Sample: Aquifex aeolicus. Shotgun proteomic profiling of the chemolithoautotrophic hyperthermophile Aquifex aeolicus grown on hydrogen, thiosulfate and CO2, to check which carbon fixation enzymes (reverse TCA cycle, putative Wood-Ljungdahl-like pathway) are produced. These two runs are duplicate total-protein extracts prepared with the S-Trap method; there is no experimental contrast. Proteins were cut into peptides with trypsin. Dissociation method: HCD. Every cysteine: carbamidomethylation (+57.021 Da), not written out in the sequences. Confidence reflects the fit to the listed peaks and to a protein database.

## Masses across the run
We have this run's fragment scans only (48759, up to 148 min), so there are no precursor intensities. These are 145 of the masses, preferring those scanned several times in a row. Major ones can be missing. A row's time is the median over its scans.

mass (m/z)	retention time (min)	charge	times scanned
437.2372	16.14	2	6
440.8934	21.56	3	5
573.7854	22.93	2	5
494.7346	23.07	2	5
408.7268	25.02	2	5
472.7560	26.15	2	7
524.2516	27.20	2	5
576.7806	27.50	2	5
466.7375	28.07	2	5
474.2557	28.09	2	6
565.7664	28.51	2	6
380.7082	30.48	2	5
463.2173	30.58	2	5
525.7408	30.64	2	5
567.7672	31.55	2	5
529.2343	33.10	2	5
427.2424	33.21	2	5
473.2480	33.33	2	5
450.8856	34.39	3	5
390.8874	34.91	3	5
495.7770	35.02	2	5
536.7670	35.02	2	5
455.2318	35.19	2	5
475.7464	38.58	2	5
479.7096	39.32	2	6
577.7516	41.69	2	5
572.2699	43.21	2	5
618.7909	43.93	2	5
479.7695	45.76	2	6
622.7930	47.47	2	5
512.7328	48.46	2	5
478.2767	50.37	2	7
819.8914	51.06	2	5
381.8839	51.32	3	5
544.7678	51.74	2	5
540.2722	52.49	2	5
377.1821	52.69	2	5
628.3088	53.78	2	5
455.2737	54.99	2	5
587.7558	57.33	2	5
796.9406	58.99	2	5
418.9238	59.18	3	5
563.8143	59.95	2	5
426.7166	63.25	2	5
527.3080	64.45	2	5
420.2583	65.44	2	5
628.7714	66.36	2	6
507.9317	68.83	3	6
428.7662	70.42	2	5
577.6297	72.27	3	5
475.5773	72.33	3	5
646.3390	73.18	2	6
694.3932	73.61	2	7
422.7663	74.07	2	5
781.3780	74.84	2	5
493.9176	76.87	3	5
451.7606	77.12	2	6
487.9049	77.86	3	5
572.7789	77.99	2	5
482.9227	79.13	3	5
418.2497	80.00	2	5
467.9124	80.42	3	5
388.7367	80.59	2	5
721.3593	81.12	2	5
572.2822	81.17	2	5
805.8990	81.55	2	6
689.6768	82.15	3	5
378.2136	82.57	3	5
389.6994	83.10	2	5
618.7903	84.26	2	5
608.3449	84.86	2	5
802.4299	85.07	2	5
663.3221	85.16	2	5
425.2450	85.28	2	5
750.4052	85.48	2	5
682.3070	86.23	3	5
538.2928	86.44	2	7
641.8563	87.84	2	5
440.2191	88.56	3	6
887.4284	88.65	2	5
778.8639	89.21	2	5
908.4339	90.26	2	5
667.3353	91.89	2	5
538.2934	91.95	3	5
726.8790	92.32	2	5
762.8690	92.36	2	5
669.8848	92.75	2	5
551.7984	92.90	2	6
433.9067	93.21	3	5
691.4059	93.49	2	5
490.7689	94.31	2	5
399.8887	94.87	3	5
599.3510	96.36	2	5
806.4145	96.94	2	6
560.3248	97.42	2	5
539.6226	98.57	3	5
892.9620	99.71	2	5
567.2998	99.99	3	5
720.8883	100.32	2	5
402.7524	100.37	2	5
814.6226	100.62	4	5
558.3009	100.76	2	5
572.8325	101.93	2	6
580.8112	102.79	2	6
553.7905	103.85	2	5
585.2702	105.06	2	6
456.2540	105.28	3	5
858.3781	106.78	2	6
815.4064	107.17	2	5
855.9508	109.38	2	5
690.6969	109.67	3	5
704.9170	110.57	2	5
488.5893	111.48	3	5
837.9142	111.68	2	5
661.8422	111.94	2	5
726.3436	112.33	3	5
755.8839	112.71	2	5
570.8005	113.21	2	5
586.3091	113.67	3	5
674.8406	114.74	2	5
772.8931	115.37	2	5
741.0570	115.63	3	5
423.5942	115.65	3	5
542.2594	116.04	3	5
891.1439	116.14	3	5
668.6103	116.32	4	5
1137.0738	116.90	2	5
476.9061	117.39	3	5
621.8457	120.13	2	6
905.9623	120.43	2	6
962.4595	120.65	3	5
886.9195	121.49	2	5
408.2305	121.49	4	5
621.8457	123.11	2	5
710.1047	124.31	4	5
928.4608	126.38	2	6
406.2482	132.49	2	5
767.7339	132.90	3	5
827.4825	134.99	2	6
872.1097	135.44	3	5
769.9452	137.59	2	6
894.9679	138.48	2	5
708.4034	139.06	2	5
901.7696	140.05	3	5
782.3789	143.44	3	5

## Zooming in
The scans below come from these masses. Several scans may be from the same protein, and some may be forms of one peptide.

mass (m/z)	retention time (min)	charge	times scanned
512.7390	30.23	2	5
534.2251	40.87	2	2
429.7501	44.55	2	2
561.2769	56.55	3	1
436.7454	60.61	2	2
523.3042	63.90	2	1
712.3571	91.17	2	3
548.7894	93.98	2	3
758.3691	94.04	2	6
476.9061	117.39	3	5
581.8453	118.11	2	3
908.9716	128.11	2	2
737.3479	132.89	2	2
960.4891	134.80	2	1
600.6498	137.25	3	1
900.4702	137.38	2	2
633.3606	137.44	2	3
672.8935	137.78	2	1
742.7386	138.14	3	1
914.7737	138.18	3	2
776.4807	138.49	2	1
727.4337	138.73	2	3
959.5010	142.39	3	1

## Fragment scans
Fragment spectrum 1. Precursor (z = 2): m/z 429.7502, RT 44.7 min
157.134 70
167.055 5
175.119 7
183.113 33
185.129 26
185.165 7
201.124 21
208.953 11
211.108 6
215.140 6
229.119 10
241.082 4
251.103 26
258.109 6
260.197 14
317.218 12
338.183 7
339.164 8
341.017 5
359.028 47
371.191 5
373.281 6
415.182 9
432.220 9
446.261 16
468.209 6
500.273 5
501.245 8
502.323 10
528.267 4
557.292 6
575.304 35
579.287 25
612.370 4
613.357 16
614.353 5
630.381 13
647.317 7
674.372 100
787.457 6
ID: ALVEEGIK
Probability: 0.99
Other candidates: n/a
Explained peaks:
m/z 157.134: a2
m/z 185.129: b2
m/z 201.124: int(VE-CO)
m/z 211.108: int(VE-H2O)
m/z 229.119: int(VE)
m/z 260.197: y2
m/z 317.218: y3
m/z 415.182: int(VEEG)
m/z 446.261: y4
m/z 557.292: y5-H2O
m/z 575.304: y5
m/z 674.372: y6
m/z 787.457: y7

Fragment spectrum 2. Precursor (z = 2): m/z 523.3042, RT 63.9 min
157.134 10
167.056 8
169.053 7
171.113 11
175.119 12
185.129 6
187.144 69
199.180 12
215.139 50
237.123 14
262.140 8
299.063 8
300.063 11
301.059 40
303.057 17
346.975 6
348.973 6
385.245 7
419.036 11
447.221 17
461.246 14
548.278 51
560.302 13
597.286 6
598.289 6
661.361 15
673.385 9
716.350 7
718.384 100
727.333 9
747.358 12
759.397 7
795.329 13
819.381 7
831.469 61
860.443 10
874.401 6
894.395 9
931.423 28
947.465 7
ID: TLIGISSGAAR
Probability: 0.99
Other candidates: n/a
Explained peaks:
m/z 171.113: int(IG)
m/z 175.119: y1
m/z 187.144: a2
m/z 215.139: b2
m/z 385.245: b4
m/z 461.246: y5
m/z 548.278: y6
m/z 661.361: y7
m/z 718.384: y8
m/z 831.469: y9
Apparently also in the isolation window: ENHEVDAVIIGQDK (3+, m/z 522.93): y2 262.140, y4 447.221, y5 560.302, y6 673.385, b7 795.329, b8 894.395

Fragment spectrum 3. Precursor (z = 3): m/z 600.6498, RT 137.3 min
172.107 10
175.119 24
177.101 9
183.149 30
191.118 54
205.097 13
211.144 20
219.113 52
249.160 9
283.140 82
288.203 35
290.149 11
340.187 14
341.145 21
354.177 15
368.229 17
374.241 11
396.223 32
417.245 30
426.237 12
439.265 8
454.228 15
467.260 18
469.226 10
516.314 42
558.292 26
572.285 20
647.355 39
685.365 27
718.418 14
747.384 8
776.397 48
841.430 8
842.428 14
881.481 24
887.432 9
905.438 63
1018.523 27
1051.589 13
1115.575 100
ID: AFAPGQIPLEEMVELR
Probability: 0.99
Other candidates: n/a
Explained peaks:
m/z 175.119: y1
m/z 183.149: int(IP-CO)
m/z 191.118: a2
m/z 211.144: int(IP)
m/z 219.113: b2
m/z 283.140: int(PGQ)
m/z 288.203: y2
m/z 290.149: b3
m/z 340.187: int(PLE)
m/z 354.177: int(APGQ)
m/z 396.223: int(PGQI)
m/z 417.245: y3
m/z 469.226: int(PLEE)
m/z 516.314: y4
m/z 558.292: y9(2+)
m/z 572.285: b6
m/z 647.355: y5
m/z 685.365: b7
m/z 747.384: y13-NH3(2+)
m/z 776.397: y6
m/z 887.432: y7-H2O
m/z 905.438: y7
m/z 1018.523: y8
m/z 1115.575: y9

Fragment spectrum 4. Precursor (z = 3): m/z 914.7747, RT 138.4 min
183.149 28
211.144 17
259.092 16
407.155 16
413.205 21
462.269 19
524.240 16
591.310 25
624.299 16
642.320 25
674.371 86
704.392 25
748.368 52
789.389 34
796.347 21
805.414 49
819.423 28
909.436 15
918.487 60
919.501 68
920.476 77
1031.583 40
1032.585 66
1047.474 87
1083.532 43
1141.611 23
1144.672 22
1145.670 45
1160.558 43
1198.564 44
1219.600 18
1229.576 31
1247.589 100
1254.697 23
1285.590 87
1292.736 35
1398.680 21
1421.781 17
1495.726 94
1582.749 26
ID: NREELFEELSPLSDYTDIELSSR
Probability: 0.99
Other candidates: n/a
Explained peaks:
m/z 183.149: int(PL-CO)
m/z 211.144: int(PL)
m/z 259.092: int(EE)
m/z 413.205: int(PLSD)
m/z 462.269: y4
m/z 524.240: b8(2+)
m/z 591.310: y5
m/z 624.299: b10(2+)
m/z 642.320: b5
m/z 704.392: y6
m/z 748.368: y13(2+)
m/z 789.389: b6
m/z 819.423: y7
m/z 920.476: y8
m/z 1047.474: b8
m/z 1083.532: y9
m/z 1160.558: b9
m/z 1198.564: y10
m/z 1219.600: a10
m/z 1229.576: b10-H2O
m/z 1247.589: b10
m/z 1285.590: y11
m/z 1398.680: y12
m/z 1495.726: y13
m/z 1582.749: y14

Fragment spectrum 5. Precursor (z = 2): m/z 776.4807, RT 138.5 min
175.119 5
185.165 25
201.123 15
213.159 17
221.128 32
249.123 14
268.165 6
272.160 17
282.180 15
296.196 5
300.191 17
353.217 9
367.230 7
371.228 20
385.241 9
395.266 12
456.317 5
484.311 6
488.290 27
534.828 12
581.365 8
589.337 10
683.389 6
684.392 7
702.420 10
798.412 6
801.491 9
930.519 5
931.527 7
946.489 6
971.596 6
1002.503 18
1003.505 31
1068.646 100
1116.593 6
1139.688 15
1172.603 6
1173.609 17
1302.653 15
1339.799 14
ID: VISLAPGLVLTPMLK
Probability: 0.99
Other candidates: n/a
Explained peaks:
m/z 185.165: a2
m/z 201.123: int(IS)
m/z 213.159: b2
m/z 268.165: int(PGL)
m/z 272.160: int(SLA)
m/z 282.180: b3-H2O
m/z 300.191: b3
m/z 385.241: int(ISLA)
m/z 395.266: b4-H2O
m/z 456.317: a5
m/z 484.311: b5
m/z 488.290: y4
m/z 534.828: y10(2+)
m/z 581.365: b6
m/z 589.337: y5
m/z 702.420: y6
m/z 801.491: y7
m/z 971.596: y9
m/z 1068.646: y10
m/z 1139.688: y11
m/z 1339.799: y13
Apparently also in the isolation window: TFEGLGFDYVVFR (2+, m/z 775.39): y1 175.119, b2 249.123, y5 683.389, y6 798.412, y8 1002.503, y10 1172.603

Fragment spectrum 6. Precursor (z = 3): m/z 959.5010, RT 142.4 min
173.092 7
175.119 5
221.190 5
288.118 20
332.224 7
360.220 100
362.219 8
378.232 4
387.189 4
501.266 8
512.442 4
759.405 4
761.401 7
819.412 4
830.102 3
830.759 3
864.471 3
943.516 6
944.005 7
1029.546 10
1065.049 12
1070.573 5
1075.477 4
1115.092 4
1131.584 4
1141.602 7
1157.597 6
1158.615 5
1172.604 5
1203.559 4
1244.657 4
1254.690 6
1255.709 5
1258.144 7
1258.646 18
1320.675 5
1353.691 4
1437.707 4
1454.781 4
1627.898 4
ID: unidentified

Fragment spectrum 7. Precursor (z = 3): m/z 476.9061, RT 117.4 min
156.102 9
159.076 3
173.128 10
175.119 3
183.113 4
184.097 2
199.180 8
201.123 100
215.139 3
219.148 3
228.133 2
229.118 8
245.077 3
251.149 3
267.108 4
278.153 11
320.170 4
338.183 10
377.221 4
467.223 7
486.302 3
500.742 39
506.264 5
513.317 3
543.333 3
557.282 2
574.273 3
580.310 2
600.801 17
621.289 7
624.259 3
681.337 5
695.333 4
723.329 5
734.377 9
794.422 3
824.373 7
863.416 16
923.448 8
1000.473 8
ID: DISLHEIDEVMK
Probability: 0.99
Other candidates: n/a
Explained peaks:
m/z 201.123: a2
m/z 229.118: b2
m/z 245.077: int(DE)
m/z 251.149: int(LH)
m/z 267.108: int(HE)
m/z 278.153: y2
m/z 320.170: int(SLH-H2O)
m/z 338.183: int(SLH)
m/z 377.221: y3
m/z 467.223: int(SLHE)
m/z 500.742: y8(2+)
m/z 506.264: y4
m/z 557.282: y9(2+)
m/z 600.801: y10(2+)
m/z 621.289: y5
m/z 695.333: b6
m/z 734.377: y6
m/z 863.416: y7
m/z 923.448: b8
m/z 1000.473: y8

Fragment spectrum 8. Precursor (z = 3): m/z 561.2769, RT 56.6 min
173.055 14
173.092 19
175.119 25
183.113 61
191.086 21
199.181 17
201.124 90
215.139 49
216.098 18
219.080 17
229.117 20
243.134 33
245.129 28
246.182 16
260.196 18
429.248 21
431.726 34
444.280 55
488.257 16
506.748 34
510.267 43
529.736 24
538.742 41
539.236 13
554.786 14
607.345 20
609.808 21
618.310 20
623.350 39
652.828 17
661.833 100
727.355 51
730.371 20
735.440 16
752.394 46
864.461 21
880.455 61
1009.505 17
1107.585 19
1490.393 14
ID: EVMSQNEEKYPSIK
Probability: 0.99
Other candidates: n/a
Explained peaks:
m/z 201.124: a2
m/z 229.117: b2
m/z 260.196: y2
m/z 444.280: y4
m/z 488.257: y8-H2O(2+)
m/z 529.736: b9-NH3(2+)
m/z 607.345: y5
m/z 609.808: y10-NH3(2+)
m/z 618.310: y10(2+)
m/z 652.828: y11-H2O(2+)
m/z 661.833: y11(2+)
m/z 727.355: y12(2+)
m/z 735.440: y6
m/z 1107.585: y9
Apparently also in the isolation window: LEQEIATYR (2+, m/z 561.79): y1 175.119, b2 243.134, y4 510.267, y5 623.350, y6 752.394, y7 880.455

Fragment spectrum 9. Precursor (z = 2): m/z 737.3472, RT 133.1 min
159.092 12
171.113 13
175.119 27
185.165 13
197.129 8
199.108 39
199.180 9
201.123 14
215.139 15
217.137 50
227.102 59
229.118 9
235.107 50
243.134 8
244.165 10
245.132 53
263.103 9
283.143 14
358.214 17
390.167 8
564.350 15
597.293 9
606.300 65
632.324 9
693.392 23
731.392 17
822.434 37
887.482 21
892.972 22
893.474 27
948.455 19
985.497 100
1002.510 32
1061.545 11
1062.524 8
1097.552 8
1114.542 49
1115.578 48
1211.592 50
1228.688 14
ID: DFPEYEEYILR
Probability: 0.99
Other candidates: n/a
Explained peaks:
m/z 175.119: y1
m/z 199.108: int(PE-CO)
m/z 227.102: int(PE)
m/z 235.107: a2
m/z 263.103: b2
m/z 390.167: int(PEY)
m/z 564.350: y4
m/z 597.293: y9-H2O(2+)
m/z 606.300: y9(2+)
m/z 693.392: y5
m/z 822.434: y6
m/z 985.497: y7
m/z 1114.542: y8
m/z 1211.592: y9
Apparently also in the isolation window: MLILDGVVQLDEK (2+, m/z 736.90): b2 245.132, b3 358.214, y5 632.324, y6 731.392, y8 887.482, y9 1002.510

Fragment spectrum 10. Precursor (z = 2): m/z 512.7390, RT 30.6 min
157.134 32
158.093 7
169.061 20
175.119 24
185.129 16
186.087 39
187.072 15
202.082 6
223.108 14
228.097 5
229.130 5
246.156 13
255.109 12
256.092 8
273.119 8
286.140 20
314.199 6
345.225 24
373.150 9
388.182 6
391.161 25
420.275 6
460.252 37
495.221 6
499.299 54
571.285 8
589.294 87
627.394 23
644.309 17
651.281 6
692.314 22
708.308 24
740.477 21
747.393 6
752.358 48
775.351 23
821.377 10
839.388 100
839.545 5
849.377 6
ID: ANSYEDVAR
Probability: 0.99
Other candidates: n/a
Explained peaks:
m/z 158.093: a2
m/z 169.061: b2-NH3
m/z 175.119: y1
m/z 186.087: b2
m/z 202.082: int(NS)
m/z 229.130: y2-NH3
m/z 246.156: y2
m/z 255.109: b3-H2O
m/z 256.092: b3-NH3
m/z 273.119: b3
m/z 345.225: y3
m/z 460.252: y4
m/z 571.285: y5-H2O
m/z 589.294: y5
m/z 752.358: y6
m/z 821.377: y7-H2O
m/z 839.388: y7
Apparently also in the isolation window: GEVLKPINR (2+, m/z 513.31): b2 187.072, b3 286.140, y4 499.299, y5 627.394, y6 740.477, y7 839.545

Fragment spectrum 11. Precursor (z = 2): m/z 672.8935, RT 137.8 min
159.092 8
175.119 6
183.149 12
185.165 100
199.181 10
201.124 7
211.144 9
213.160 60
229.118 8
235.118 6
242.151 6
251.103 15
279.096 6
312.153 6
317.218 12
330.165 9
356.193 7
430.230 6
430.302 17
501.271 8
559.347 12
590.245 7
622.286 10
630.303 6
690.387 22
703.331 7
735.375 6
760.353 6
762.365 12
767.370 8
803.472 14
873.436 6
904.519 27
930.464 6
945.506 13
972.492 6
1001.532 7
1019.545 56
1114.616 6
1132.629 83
ID: VIIDTLMELGIK
Probability: 0.99
Other candidates: n/a
Explained peaks:
m/z 185.165: a2
m/z 201.124: int(ID-CO)
m/z 213.160: b2
m/z 229.118: int(ID)
m/z 312.153: int(IDT-H2O)
m/z 317.218: y3
m/z 330.165: int(IDT)
m/z 430.302: y4
m/z 501.271: y9-H2O(2+)
m/z 559.347: y5
m/z 690.387: y6
m/z 803.472: y7
m/z 904.519: y8
m/z 1001.532: y9-H2O
m/z 1019.545: y9
m/z 1114.616: y10-H2O
m/z 1132.629: y10

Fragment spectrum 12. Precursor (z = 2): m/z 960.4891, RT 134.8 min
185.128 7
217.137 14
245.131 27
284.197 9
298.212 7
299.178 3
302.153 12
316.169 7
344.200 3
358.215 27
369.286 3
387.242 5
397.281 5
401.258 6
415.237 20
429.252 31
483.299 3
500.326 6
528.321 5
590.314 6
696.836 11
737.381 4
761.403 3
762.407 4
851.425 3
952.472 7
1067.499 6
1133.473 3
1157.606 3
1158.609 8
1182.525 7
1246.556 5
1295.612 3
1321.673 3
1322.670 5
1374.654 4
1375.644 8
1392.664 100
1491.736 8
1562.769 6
ID: MLIAVPLDDTNFSENLK
Probability: 0.99
Other candidates: n/a
Explained peaks:
m/z 185.128: int(IA)
m/z 217.137: a2
m/z 245.131: b2
m/z 284.197: int(IAV)
m/z 298.212: int(LIA)
m/z 358.215: b3
m/z 397.281: int(LIAV)
m/z 401.258: a4
m/z 429.252: b4
m/z 500.326: a5
m/z 528.321: b5
m/z 590.314: y5
m/z 696.836: y12(2+)
m/z 737.381: y6
m/z 851.425: y7
m/z 952.472: y8
m/z 1067.499: y9
m/z 1182.525: y10
m/z 1295.612: y11
m/z 1374.654: y12-H2O
m/z 1375.644: y12-NH3
m/z 1392.664: y12
m/z 1491.736: y13
m/z 1562.769: y14

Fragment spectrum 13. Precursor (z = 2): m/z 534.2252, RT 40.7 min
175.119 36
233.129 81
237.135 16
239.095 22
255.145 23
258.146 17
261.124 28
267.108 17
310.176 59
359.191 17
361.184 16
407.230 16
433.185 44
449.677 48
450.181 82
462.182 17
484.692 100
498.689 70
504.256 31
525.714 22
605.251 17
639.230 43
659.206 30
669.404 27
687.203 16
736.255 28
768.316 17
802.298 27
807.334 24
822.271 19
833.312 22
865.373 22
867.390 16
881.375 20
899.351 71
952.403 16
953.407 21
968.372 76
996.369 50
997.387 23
ID: unassigned

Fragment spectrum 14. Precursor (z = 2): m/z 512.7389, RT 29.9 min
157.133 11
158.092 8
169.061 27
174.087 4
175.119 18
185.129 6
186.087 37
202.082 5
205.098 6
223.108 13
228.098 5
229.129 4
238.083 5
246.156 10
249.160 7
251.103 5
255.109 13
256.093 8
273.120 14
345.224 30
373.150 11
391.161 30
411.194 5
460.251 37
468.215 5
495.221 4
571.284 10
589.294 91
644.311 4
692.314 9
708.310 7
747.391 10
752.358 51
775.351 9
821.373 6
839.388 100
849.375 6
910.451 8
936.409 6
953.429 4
Same precursor as scan 10. Recurring here: scan 10's b3, y1, y2, y3, y4, y5, y6 and y7.
ID: ANSYEDVAR
Probability: 0.99
Other candidates: n/a
Explained peaks:
m/z 158.092: a2
m/z 169.061: b2-NH3
m/z 174.087: int(NS-CO)
m/z 175.119: y1
m/z 186.087: b2
m/z 202.082: int(NS)
m/z 223.108: int(SY-CO)
m/z 229.129: y2-NH3
m/z 246.156: y2
m/z 251.103: int(SY)
m/z 255.109: b3-H2O
m/z 256.093: b3-NH3
m/z 273.120: b3
m/z 345.224: y3
m/z 411.194: y7-H2O(2+)
m/z 460.251: y4
m/z 468.215: y8-H2O(2+)
m/z 571.284: y5-H2O
m/z 589.294: y5
m/z 752.358: y6
m/z 821.373: y7-H2O
m/z 839.388: y7
m/z 936.409: y8-NH3
m/z 953.429: y8

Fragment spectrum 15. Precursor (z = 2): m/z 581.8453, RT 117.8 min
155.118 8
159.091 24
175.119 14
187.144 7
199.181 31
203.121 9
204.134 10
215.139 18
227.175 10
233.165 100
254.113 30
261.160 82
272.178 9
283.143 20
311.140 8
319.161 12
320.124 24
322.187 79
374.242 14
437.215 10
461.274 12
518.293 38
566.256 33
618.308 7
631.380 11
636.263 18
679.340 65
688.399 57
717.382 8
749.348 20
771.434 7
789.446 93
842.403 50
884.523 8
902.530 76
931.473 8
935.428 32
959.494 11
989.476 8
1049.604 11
ID: LFITGIGSGLGK
Probability: 0.99
Other candidates: n/a
Explained peaks:
m/z 187.144: int(IT-CO)
m/z 204.134: y2
m/z 215.139: int(IT)
m/z 233.165: a2
m/z 261.160: b2
m/z 374.242: b3
m/z 461.274: y5
m/z 518.293: y6
m/z 631.380: y7
m/z 688.399: y8
m/z 771.434: b8-H2O
m/z 789.446: b8
m/z 884.523: y10-H2O
m/z 902.530: y10
m/z 1049.604: y11
Apparently also in the isolation window: GDFYLEDFR (2+, m/z 581.26): y1 175.119, b3 320.124, y2 322.187, y3 437.215, y4 566.256, y5 679.340, y6 842.403, y7 989.476

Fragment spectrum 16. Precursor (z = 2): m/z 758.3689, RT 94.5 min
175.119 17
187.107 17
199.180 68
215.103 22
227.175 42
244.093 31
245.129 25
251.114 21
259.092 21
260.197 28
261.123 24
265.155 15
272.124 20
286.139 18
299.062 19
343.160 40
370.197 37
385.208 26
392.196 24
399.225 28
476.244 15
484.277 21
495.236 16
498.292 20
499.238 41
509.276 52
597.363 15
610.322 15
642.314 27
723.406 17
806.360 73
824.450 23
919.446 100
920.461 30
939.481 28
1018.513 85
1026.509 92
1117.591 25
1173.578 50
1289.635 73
ID: VDQFSDTSLNYVK
Probability: 0.99
Other candidates: n/a
Explained peaks:
m/z 187.107: a2
m/z 215.103: b2
m/z 343.160: b3
m/z 642.314: y11-H2O(2+)
m/z 723.406: y6
m/z 824.450: y7
m/z 939.481: y8
m/z 1026.509: y9
m/z 1173.578: y10
Apparently also in the isolation window: ILGDVVISQDTAER (2+, m/z 758.40): y1 175.119, b2 227.175, b4 399.225, y4 476.244, b5 498.292, b6 597.363, y7 806.360, y8 919.446, y9 1018.513, y10 1117.591, y12 1289.635

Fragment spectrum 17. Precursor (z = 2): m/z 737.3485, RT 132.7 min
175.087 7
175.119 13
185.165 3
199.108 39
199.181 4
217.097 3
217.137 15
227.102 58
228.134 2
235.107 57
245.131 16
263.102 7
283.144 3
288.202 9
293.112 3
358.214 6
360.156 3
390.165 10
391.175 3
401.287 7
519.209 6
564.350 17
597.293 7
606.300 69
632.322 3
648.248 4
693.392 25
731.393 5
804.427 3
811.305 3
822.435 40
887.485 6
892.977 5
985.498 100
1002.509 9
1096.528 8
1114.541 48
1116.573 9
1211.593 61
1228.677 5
The same precursor as scan 9 and at about the same time. The peaks in common include that scan's y1, y4, y5, y6, y7, y8, y9 and y9(2+).
ID: DFPEYEEYILR
Probability: 0.99
Other candidates: n/a
Explained peaks:
m/z 175.119: y1
m/z 199.108: int(PE-CO)
m/z 227.102: int(PE)
m/z 235.107: a2
m/z 263.102: b2
m/z 288.202: y2
m/z 293.112: int(EY)
m/z 360.156: b3
m/z 390.165: int(PEY)
m/z 401.287: y3
m/z 519.209: int(PEYE)
m/z 564.350: y4
m/z 597.293: y9-H2O(2+)
m/z 606.300: y9(2+)
m/z 648.248: int(PEYEE)
m/z 693.392: y5
m/z 804.427: y6-H2O
m/z 822.435: y6
m/z 985.498: y7
m/z 1096.528: y8-H2O
m/z 1114.541: y8
m/z 1211.593: y9
Apparently also in the isolation window: MLILDGVVQLDEK (2+, m/z 736.90): b2 245.131, b3 358.214, y5 632.322, y6 731.393, y8 887.485, y9 1002.509, y11 1228.677

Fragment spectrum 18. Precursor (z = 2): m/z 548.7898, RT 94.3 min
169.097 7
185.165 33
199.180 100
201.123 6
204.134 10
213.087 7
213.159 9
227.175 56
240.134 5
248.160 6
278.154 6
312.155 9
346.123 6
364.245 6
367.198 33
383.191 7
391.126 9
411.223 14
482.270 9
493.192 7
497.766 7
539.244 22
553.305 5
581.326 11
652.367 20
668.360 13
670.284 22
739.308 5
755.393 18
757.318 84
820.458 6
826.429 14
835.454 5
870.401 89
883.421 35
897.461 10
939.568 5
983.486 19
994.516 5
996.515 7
ID: ILISMGDYGK
Probability: 0.99
Other candidates: n/a
Explained peaks:
m/z 199.180: a2
m/z 201.123: int(IS)
m/z 204.134: y2
m/z 227.175: b2
m/z 367.198: y3
m/z 391.126: int(SMGD)
m/z 539.244: y5
m/z 670.284: y6
m/z 739.308: y7-H2O
m/z 757.318: y7
m/z 870.401: y8
m/z 983.486: y9

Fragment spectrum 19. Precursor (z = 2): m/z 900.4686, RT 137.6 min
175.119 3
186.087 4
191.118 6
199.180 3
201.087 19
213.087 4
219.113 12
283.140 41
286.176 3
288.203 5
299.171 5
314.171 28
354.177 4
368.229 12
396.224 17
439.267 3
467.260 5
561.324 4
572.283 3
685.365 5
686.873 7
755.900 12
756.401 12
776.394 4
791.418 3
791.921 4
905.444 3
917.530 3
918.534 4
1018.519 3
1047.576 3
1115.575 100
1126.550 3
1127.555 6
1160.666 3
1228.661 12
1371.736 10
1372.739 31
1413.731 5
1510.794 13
Same neutral mass as scan 3, at another charge and at about the same time. Recurring here: scan 3's b6, b7, y1, y2, y6, y7, y8 and y9.
ID: AFAPGQIPLEEMVELR
Probability: 0.99
Other candidates: n/a
Explained peaks:
m/z 175.119: y1
m/z 186.087: int(GQ)
m/z 191.118: a2
m/z 219.113: b2
m/z 283.140: int(PGQ)
m/z 288.203: y2
m/z 299.171: int(GQI)
m/z 354.177: int(APGQ)
m/z 396.224: int(PGQI)
m/z 572.283: b6
m/z 685.365: b7
m/z 755.900: y13(2+)
m/z 756.401: y13(2+) M+1
m/z 776.394: y6
m/z 791.418: y14(2+)
m/z 791.921: y14(2+) M+1
m/z 905.444: y7
m/z 1018.519: y8
m/z 1115.575: y9
m/z 1228.661: y10
m/z 1413.731: y12
m/z 1510.794: y13

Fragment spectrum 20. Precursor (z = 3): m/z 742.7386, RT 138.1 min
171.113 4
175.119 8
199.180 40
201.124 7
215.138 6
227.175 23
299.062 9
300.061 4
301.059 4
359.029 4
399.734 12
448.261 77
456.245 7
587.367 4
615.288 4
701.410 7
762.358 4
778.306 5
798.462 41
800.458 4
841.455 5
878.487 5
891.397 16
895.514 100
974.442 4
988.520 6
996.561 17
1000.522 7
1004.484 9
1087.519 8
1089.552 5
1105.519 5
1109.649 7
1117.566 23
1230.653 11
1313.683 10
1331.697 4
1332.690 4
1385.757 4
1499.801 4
ID: LIISYHNFELTPPNWIIR
Probability: 0.99
Other candidates: n/a
Explained peaks:
m/z 175.119: y1
m/z 199.180: a2
m/z 201.124: int(IS)
m/z 215.138: int(LT)
m/z 227.175: b2
m/z 399.734: y6(2+)
m/z 448.261: y7(2+)
m/z 587.367: y4
m/z 701.410: y5
m/z 798.462: y6
m/z 841.455: b7
m/z 878.487: y7-NH3
m/z 895.514: y7
m/z 988.520: b8
m/z 996.561: y8
m/z 1000.522: y16(2+)
m/z 1109.649: y9
m/z 1117.566: b9
m/z 1230.653: b10
m/z 1313.683: b11-H2O
m/z 1331.697: b11
m/z 1332.690: b11 M+1
m/z 1385.757: y11
m/z 1499.801: y12

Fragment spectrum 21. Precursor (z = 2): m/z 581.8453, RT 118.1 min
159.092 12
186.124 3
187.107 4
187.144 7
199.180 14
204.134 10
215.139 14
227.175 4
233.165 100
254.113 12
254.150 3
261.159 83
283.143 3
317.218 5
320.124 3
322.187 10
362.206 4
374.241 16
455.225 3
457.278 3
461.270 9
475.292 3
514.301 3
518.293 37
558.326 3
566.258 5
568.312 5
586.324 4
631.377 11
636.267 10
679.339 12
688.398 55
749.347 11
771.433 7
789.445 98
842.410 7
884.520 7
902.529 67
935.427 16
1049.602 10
Same precursor as scan 15 and at about the same time. Recurring here: that scan's b8, y2, y5, y6, y7, y8, y10 and y11.
ID: LFITGIGSGLGK
Probability: 0.99
Other candidates: n/a
Explained peaks:
m/z 186.124: y2-H2O
m/z 187.107: y2-NH3
m/z 187.144: int(IT-CO)
m/z 204.134: y2
m/z 215.139: int(IT)
m/z 233.165: a2
m/z 261.159: b2
m/z 317.218: y3
m/z 362.206: int(FIT)
m/z 374.241: b3
m/z 457.278: b4-H2O
m/z 461.270: y5
m/z 475.292: b4
m/z 514.301: b5-H2O
m/z 518.293: y6
m/z 631.377: y7
m/z 688.398: y8
m/z 771.433: b8-H2O
m/z 789.445: b8
m/z 884.520: y10-H2O
m/z 902.529: y10
m/z 1049.602: y11

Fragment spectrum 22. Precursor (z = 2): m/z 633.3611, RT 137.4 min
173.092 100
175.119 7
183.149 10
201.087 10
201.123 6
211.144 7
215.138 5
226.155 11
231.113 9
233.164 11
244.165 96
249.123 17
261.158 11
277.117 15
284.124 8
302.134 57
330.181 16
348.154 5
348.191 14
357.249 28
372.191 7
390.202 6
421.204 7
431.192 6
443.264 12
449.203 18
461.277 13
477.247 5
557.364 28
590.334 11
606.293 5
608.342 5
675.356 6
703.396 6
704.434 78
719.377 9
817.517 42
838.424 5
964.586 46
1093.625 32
ID: TAEFIFSILPK
Probability: 0.99
Other candidates: n/a
Explained peaks:
m/z 173.092: b2
m/z 183.149: int(LP-CO)
m/z 201.087: int(AE)
m/z 201.123: int(SI)
m/z 211.144: int(LP)
m/z 226.155: y2-H2O
m/z 233.164: int(FI-CO)
m/z 244.165: y2
m/z 249.123: int(EF-CO)
m/z 261.158: int(FI)
m/z 277.117: int(EF)
m/z 284.124: b3-H2O
m/z 302.134: b3
m/z 330.181: int(IFS-H2O)
m/z 348.154: int(AEF)
m/z 348.191: int(IFS)
m/z 357.249: y3
m/z 372.191: int(EFI-H2O)
m/z 390.202: int(EFI)
m/z 421.204: a4
m/z 431.192: b4-H2O
m/z 449.203: b4
m/z 461.277: int(IFSI)
m/z 557.364: y5
m/z 704.434: y6
m/z 817.517: y7
m/z 964.586: y8
m/z 1093.625: y9

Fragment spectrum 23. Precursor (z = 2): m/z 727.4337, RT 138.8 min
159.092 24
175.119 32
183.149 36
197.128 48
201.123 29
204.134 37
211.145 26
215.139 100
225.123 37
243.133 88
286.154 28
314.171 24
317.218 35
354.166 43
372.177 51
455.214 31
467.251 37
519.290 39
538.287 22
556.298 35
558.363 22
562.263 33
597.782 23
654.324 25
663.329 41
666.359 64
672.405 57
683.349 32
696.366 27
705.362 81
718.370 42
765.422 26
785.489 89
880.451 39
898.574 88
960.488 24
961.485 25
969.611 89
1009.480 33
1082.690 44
ID: ELELAILNAGILGK
Probability: 0.99
Other candidates: n/a
Explained peaks:
m/z 204.134: y2
m/z 215.139: a2
m/z 225.123: b2-H2O
m/z 243.133: b2
m/z 314.171: int(ELA)
m/z 317.218: y3
m/z 354.166: b3-H2O
m/z 372.177: b3
m/z 467.251: b4-H2O
m/z 538.287: b5-H2O
m/z 556.298: b5
m/z 558.363: y6
m/z 672.405: y7
m/z 785.489: y8
m/z 898.574: y9
m/z 969.611: y10
m/z 1082.690: y11

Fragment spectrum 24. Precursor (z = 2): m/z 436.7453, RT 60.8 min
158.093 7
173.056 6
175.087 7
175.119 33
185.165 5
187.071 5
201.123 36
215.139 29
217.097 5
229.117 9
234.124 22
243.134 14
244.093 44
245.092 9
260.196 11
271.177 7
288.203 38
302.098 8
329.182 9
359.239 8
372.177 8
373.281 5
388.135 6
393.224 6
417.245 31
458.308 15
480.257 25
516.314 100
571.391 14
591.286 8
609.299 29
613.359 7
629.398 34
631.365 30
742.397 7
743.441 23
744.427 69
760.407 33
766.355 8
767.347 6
ID: GADIVELR
Probability: 0.99
Other candidates: n/a
Explained peaks:
m/z 158.093: y1-NH3
m/z 175.119: y1
m/z 187.071: int(AD)
m/z 201.123: int(DI-CO)
m/z 215.139: int(EL-CO)
m/z 229.117: int(DI)
m/z 243.134: int(EL)
m/z 244.093: b3
m/z 271.177: y2-NH3
m/z 288.203: y2
m/z 417.245: y3
m/z 516.314: y4
m/z 629.398: y5
m/z 744.427: y6

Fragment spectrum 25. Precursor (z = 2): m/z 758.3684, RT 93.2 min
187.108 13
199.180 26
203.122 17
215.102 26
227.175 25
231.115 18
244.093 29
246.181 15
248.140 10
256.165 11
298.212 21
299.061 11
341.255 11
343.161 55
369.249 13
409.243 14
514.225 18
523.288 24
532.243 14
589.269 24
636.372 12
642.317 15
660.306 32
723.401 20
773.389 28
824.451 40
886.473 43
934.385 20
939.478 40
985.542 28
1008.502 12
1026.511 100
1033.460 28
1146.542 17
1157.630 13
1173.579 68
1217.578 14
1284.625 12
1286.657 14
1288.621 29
The same precursor as scan 16. The peaks in common include that scan's b2, b3, y6, y7, y8, y9 and y10.
ID: VDQFSDTSLNYVK
Probability: 0.99
Other candidates: n/a
Explained peaks:
m/z 187.108: a2
m/z 215.102: b2
m/z 244.093: int(DQ)
m/z 246.181: y2
m/z 343.161: b3
m/z 409.243: y3
m/z 523.288: y4
m/z 636.372: y5
m/z 642.317: y11-H2O(2+)
m/z 723.401: y6
m/z 824.451: y7
m/z 939.478: y8
m/z 1008.502: y9-H2O
m/z 1026.511: y9
m/z 1173.579: y10
Apparently also in the isolation window: ILAALVEQYHDDK (2+, m/z 757.90): b2 227.175, b3 298.212, b4 369.249, y4 514.225, y7 934.385, y8 1033.460, y9 1146.542, y10 1217.578, y11 1288.621

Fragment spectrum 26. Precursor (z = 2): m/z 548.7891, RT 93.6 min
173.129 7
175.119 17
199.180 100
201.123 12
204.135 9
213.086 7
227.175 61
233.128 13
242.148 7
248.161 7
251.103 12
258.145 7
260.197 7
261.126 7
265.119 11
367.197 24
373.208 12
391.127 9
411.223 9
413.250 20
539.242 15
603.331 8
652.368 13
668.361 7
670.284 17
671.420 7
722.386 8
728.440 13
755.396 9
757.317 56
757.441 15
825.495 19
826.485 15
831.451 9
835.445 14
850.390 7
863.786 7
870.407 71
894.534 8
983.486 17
Same precursor as scan 18. Recurring here: that scan's b2, y2, y3, y5, y6, y7, y8 and y9.
ID: ILISMGDYGK
Probability: 0.99
Other candidates: n/a
Explained peaks:
m/z 173.129: int(IS-CO)
m/z 199.180: a2
m/z 201.123: int(IS)
m/z 204.135: y2
m/z 227.175: b2
m/z 367.197: y3
m/z 391.127: int(SMGD)
m/z 539.242: y5
m/z 670.284: y6
m/z 757.317: y7
m/z 870.407: y8
m/z 983.486: y9

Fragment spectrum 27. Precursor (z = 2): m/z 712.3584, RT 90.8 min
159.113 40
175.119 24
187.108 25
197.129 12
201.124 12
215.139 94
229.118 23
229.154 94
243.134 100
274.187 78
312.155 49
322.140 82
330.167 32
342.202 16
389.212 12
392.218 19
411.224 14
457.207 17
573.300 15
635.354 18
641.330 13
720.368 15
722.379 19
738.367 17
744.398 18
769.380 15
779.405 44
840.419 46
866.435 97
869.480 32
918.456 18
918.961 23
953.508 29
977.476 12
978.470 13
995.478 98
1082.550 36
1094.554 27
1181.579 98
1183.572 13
ID: LESVESGSFVDVR
Probability: 0.99
Other candidates: n/a
Explained peaks:
m/z 159.113: int(SV-CO)
m/z 175.119: y1
m/z 187.108: int(SV)
m/z 201.124: int(VE-CO)
m/z 215.139: a2
m/z 229.118: int(VE)
m/z 243.134: b2
m/z 274.187: y2
m/z 312.155: b3-H2O
m/z 330.167: b3
m/z 389.212: y3
m/z 411.224: b4-H2O
m/z 635.354: y5
m/z 722.379: y6
m/z 779.405: y7
m/z 866.435: y8
m/z 977.476: y9-H2O
m/z 995.478: y9
m/z 1094.554: y10
m/z 1181.579: y11

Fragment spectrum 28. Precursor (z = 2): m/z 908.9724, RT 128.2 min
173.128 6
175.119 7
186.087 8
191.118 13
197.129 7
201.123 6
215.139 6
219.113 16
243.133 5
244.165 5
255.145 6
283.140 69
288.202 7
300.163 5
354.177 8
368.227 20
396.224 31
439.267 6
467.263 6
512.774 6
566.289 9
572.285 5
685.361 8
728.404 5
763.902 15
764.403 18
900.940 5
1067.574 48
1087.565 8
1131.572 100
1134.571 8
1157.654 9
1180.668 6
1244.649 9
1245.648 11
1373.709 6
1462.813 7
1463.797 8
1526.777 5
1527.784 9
ID: AFAPGQIPLEEM[Oxidation]VELR picked at isotope +1
Probability: 0.80
Other candidates: n/a
Explained peaks:
m/z 175.119: y1
m/z 191.118: a2
m/z 219.113: b2
m/z 283.140: int(PGQ)
m/z 288.202: y2
m/z 354.177: int(APGQ)
m/z 396.224: int(PGQI)
m/z 566.289: y9(2+)
m/z 572.285: b6
m/z 685.361: b7
m/z 763.902: y13(2+)
m/z 764.403: b8-H2O
m/z 1067.574: y9-CH4SO
m/z 1131.572: y9
m/z 1244.649: y10
m/z 1245.648: y10 M+1
m/z 1526.777: y13
m/z 1527.784: y13 M+1

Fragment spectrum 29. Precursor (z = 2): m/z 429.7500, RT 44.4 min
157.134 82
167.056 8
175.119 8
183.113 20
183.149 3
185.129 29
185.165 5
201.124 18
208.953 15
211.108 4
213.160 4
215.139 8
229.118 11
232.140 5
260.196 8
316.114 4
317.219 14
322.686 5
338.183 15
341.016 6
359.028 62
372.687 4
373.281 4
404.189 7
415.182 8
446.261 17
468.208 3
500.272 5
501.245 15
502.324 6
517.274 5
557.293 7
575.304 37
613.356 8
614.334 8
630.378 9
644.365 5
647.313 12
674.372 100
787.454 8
Same precursor as scan 1 and at about the same time. Recurring here: that scan's b2, y2, y3, y4, y5, y6 and y7.
ID: ALVEEGIK
Probability: 0.99
Other candidates: n/a
Explained peaks:
m/z 157.134: a2
m/z 185.129: b2
m/z 185.165: int(LV-CO)
m/z 201.124: int(VE-CO)
m/z 211.108: int(VE-H2O)
m/z 213.160: int(LV)
m/z 229.118: int(VE)
m/z 260.196: y2
m/z 316.114: int(EEG)
m/z 317.219: y3
m/z 415.182: int(VEEG)
m/z 446.261: y4
m/z 557.293: y5-H2O
m/z 575.304: y5
m/z 674.372: y6
m/z 787.454: y7

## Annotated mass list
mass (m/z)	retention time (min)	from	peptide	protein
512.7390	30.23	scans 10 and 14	ANSYEDVAR	aroD
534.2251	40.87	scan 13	unlabelled	-
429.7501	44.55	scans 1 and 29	ALVEEGIK	adh2
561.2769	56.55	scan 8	EVMSQNEEKYPSIK	adh2
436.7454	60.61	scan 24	GADIVELR	aroD
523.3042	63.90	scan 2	TLIGISSGAAR	adh2
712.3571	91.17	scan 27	LESVESGSFVDVR	adh2
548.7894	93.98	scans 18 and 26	ILISMGDYGK	aroD
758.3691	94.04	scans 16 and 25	VDQFSDTSLNYVK	aroD
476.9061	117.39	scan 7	DISLHEIDEVMK	adh2
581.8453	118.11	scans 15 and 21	LFITGIGSGLGK	adh2
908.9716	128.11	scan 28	AFAPGQIPLEEM[Oxidation]VELR picked at isotope +1 (uncertain)	aroD, if the peptide is right
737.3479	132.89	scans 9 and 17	DFPEYEEYILR	adh2
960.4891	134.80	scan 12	MLIAVPLDDTNFSENLK	aroD
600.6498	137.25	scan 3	AFAPGQIPLEEMVELR	aroD
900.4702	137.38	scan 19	AFAPGQIPLEEMVELR	aroD
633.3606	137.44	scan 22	TAEFIFSILPK	adh2
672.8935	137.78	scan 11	VIIDTLMELGIK	adh2
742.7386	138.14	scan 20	LIISYHNFELTPPNWIIR	aroD
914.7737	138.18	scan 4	NREELFEELSPLSDYTDIELSSR	aroD
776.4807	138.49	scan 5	VISLAPGLVLTPMLK	adh2
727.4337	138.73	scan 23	ELELAILNAGILGK	adh2
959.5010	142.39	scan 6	unlabelled	-

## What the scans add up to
- Scans 1, 2, 5, 7, 8, 9, 11, 15, 17, 21, 22, 23, 27 and 29: 11 peptides of Alcohol dehydrogenase (adh2, O67285). These scans cover residues 3-22, 68-81, 87-98, 106-117, 120-130, 162-190 and 203-237 of its 241 residues.
- Scans 3, 4, 10, 12, 14, 16, 18, 19, 20, 24, 25 and 26: 8 peptides of 3-dehydroquinate dehydratase (aroD, O66440). These scans cover residues 1-17, 23-43, 72-94, 111-128, 147-155, 168-177 and 198-213 of its 219 residues. Scan 28 may belong here too.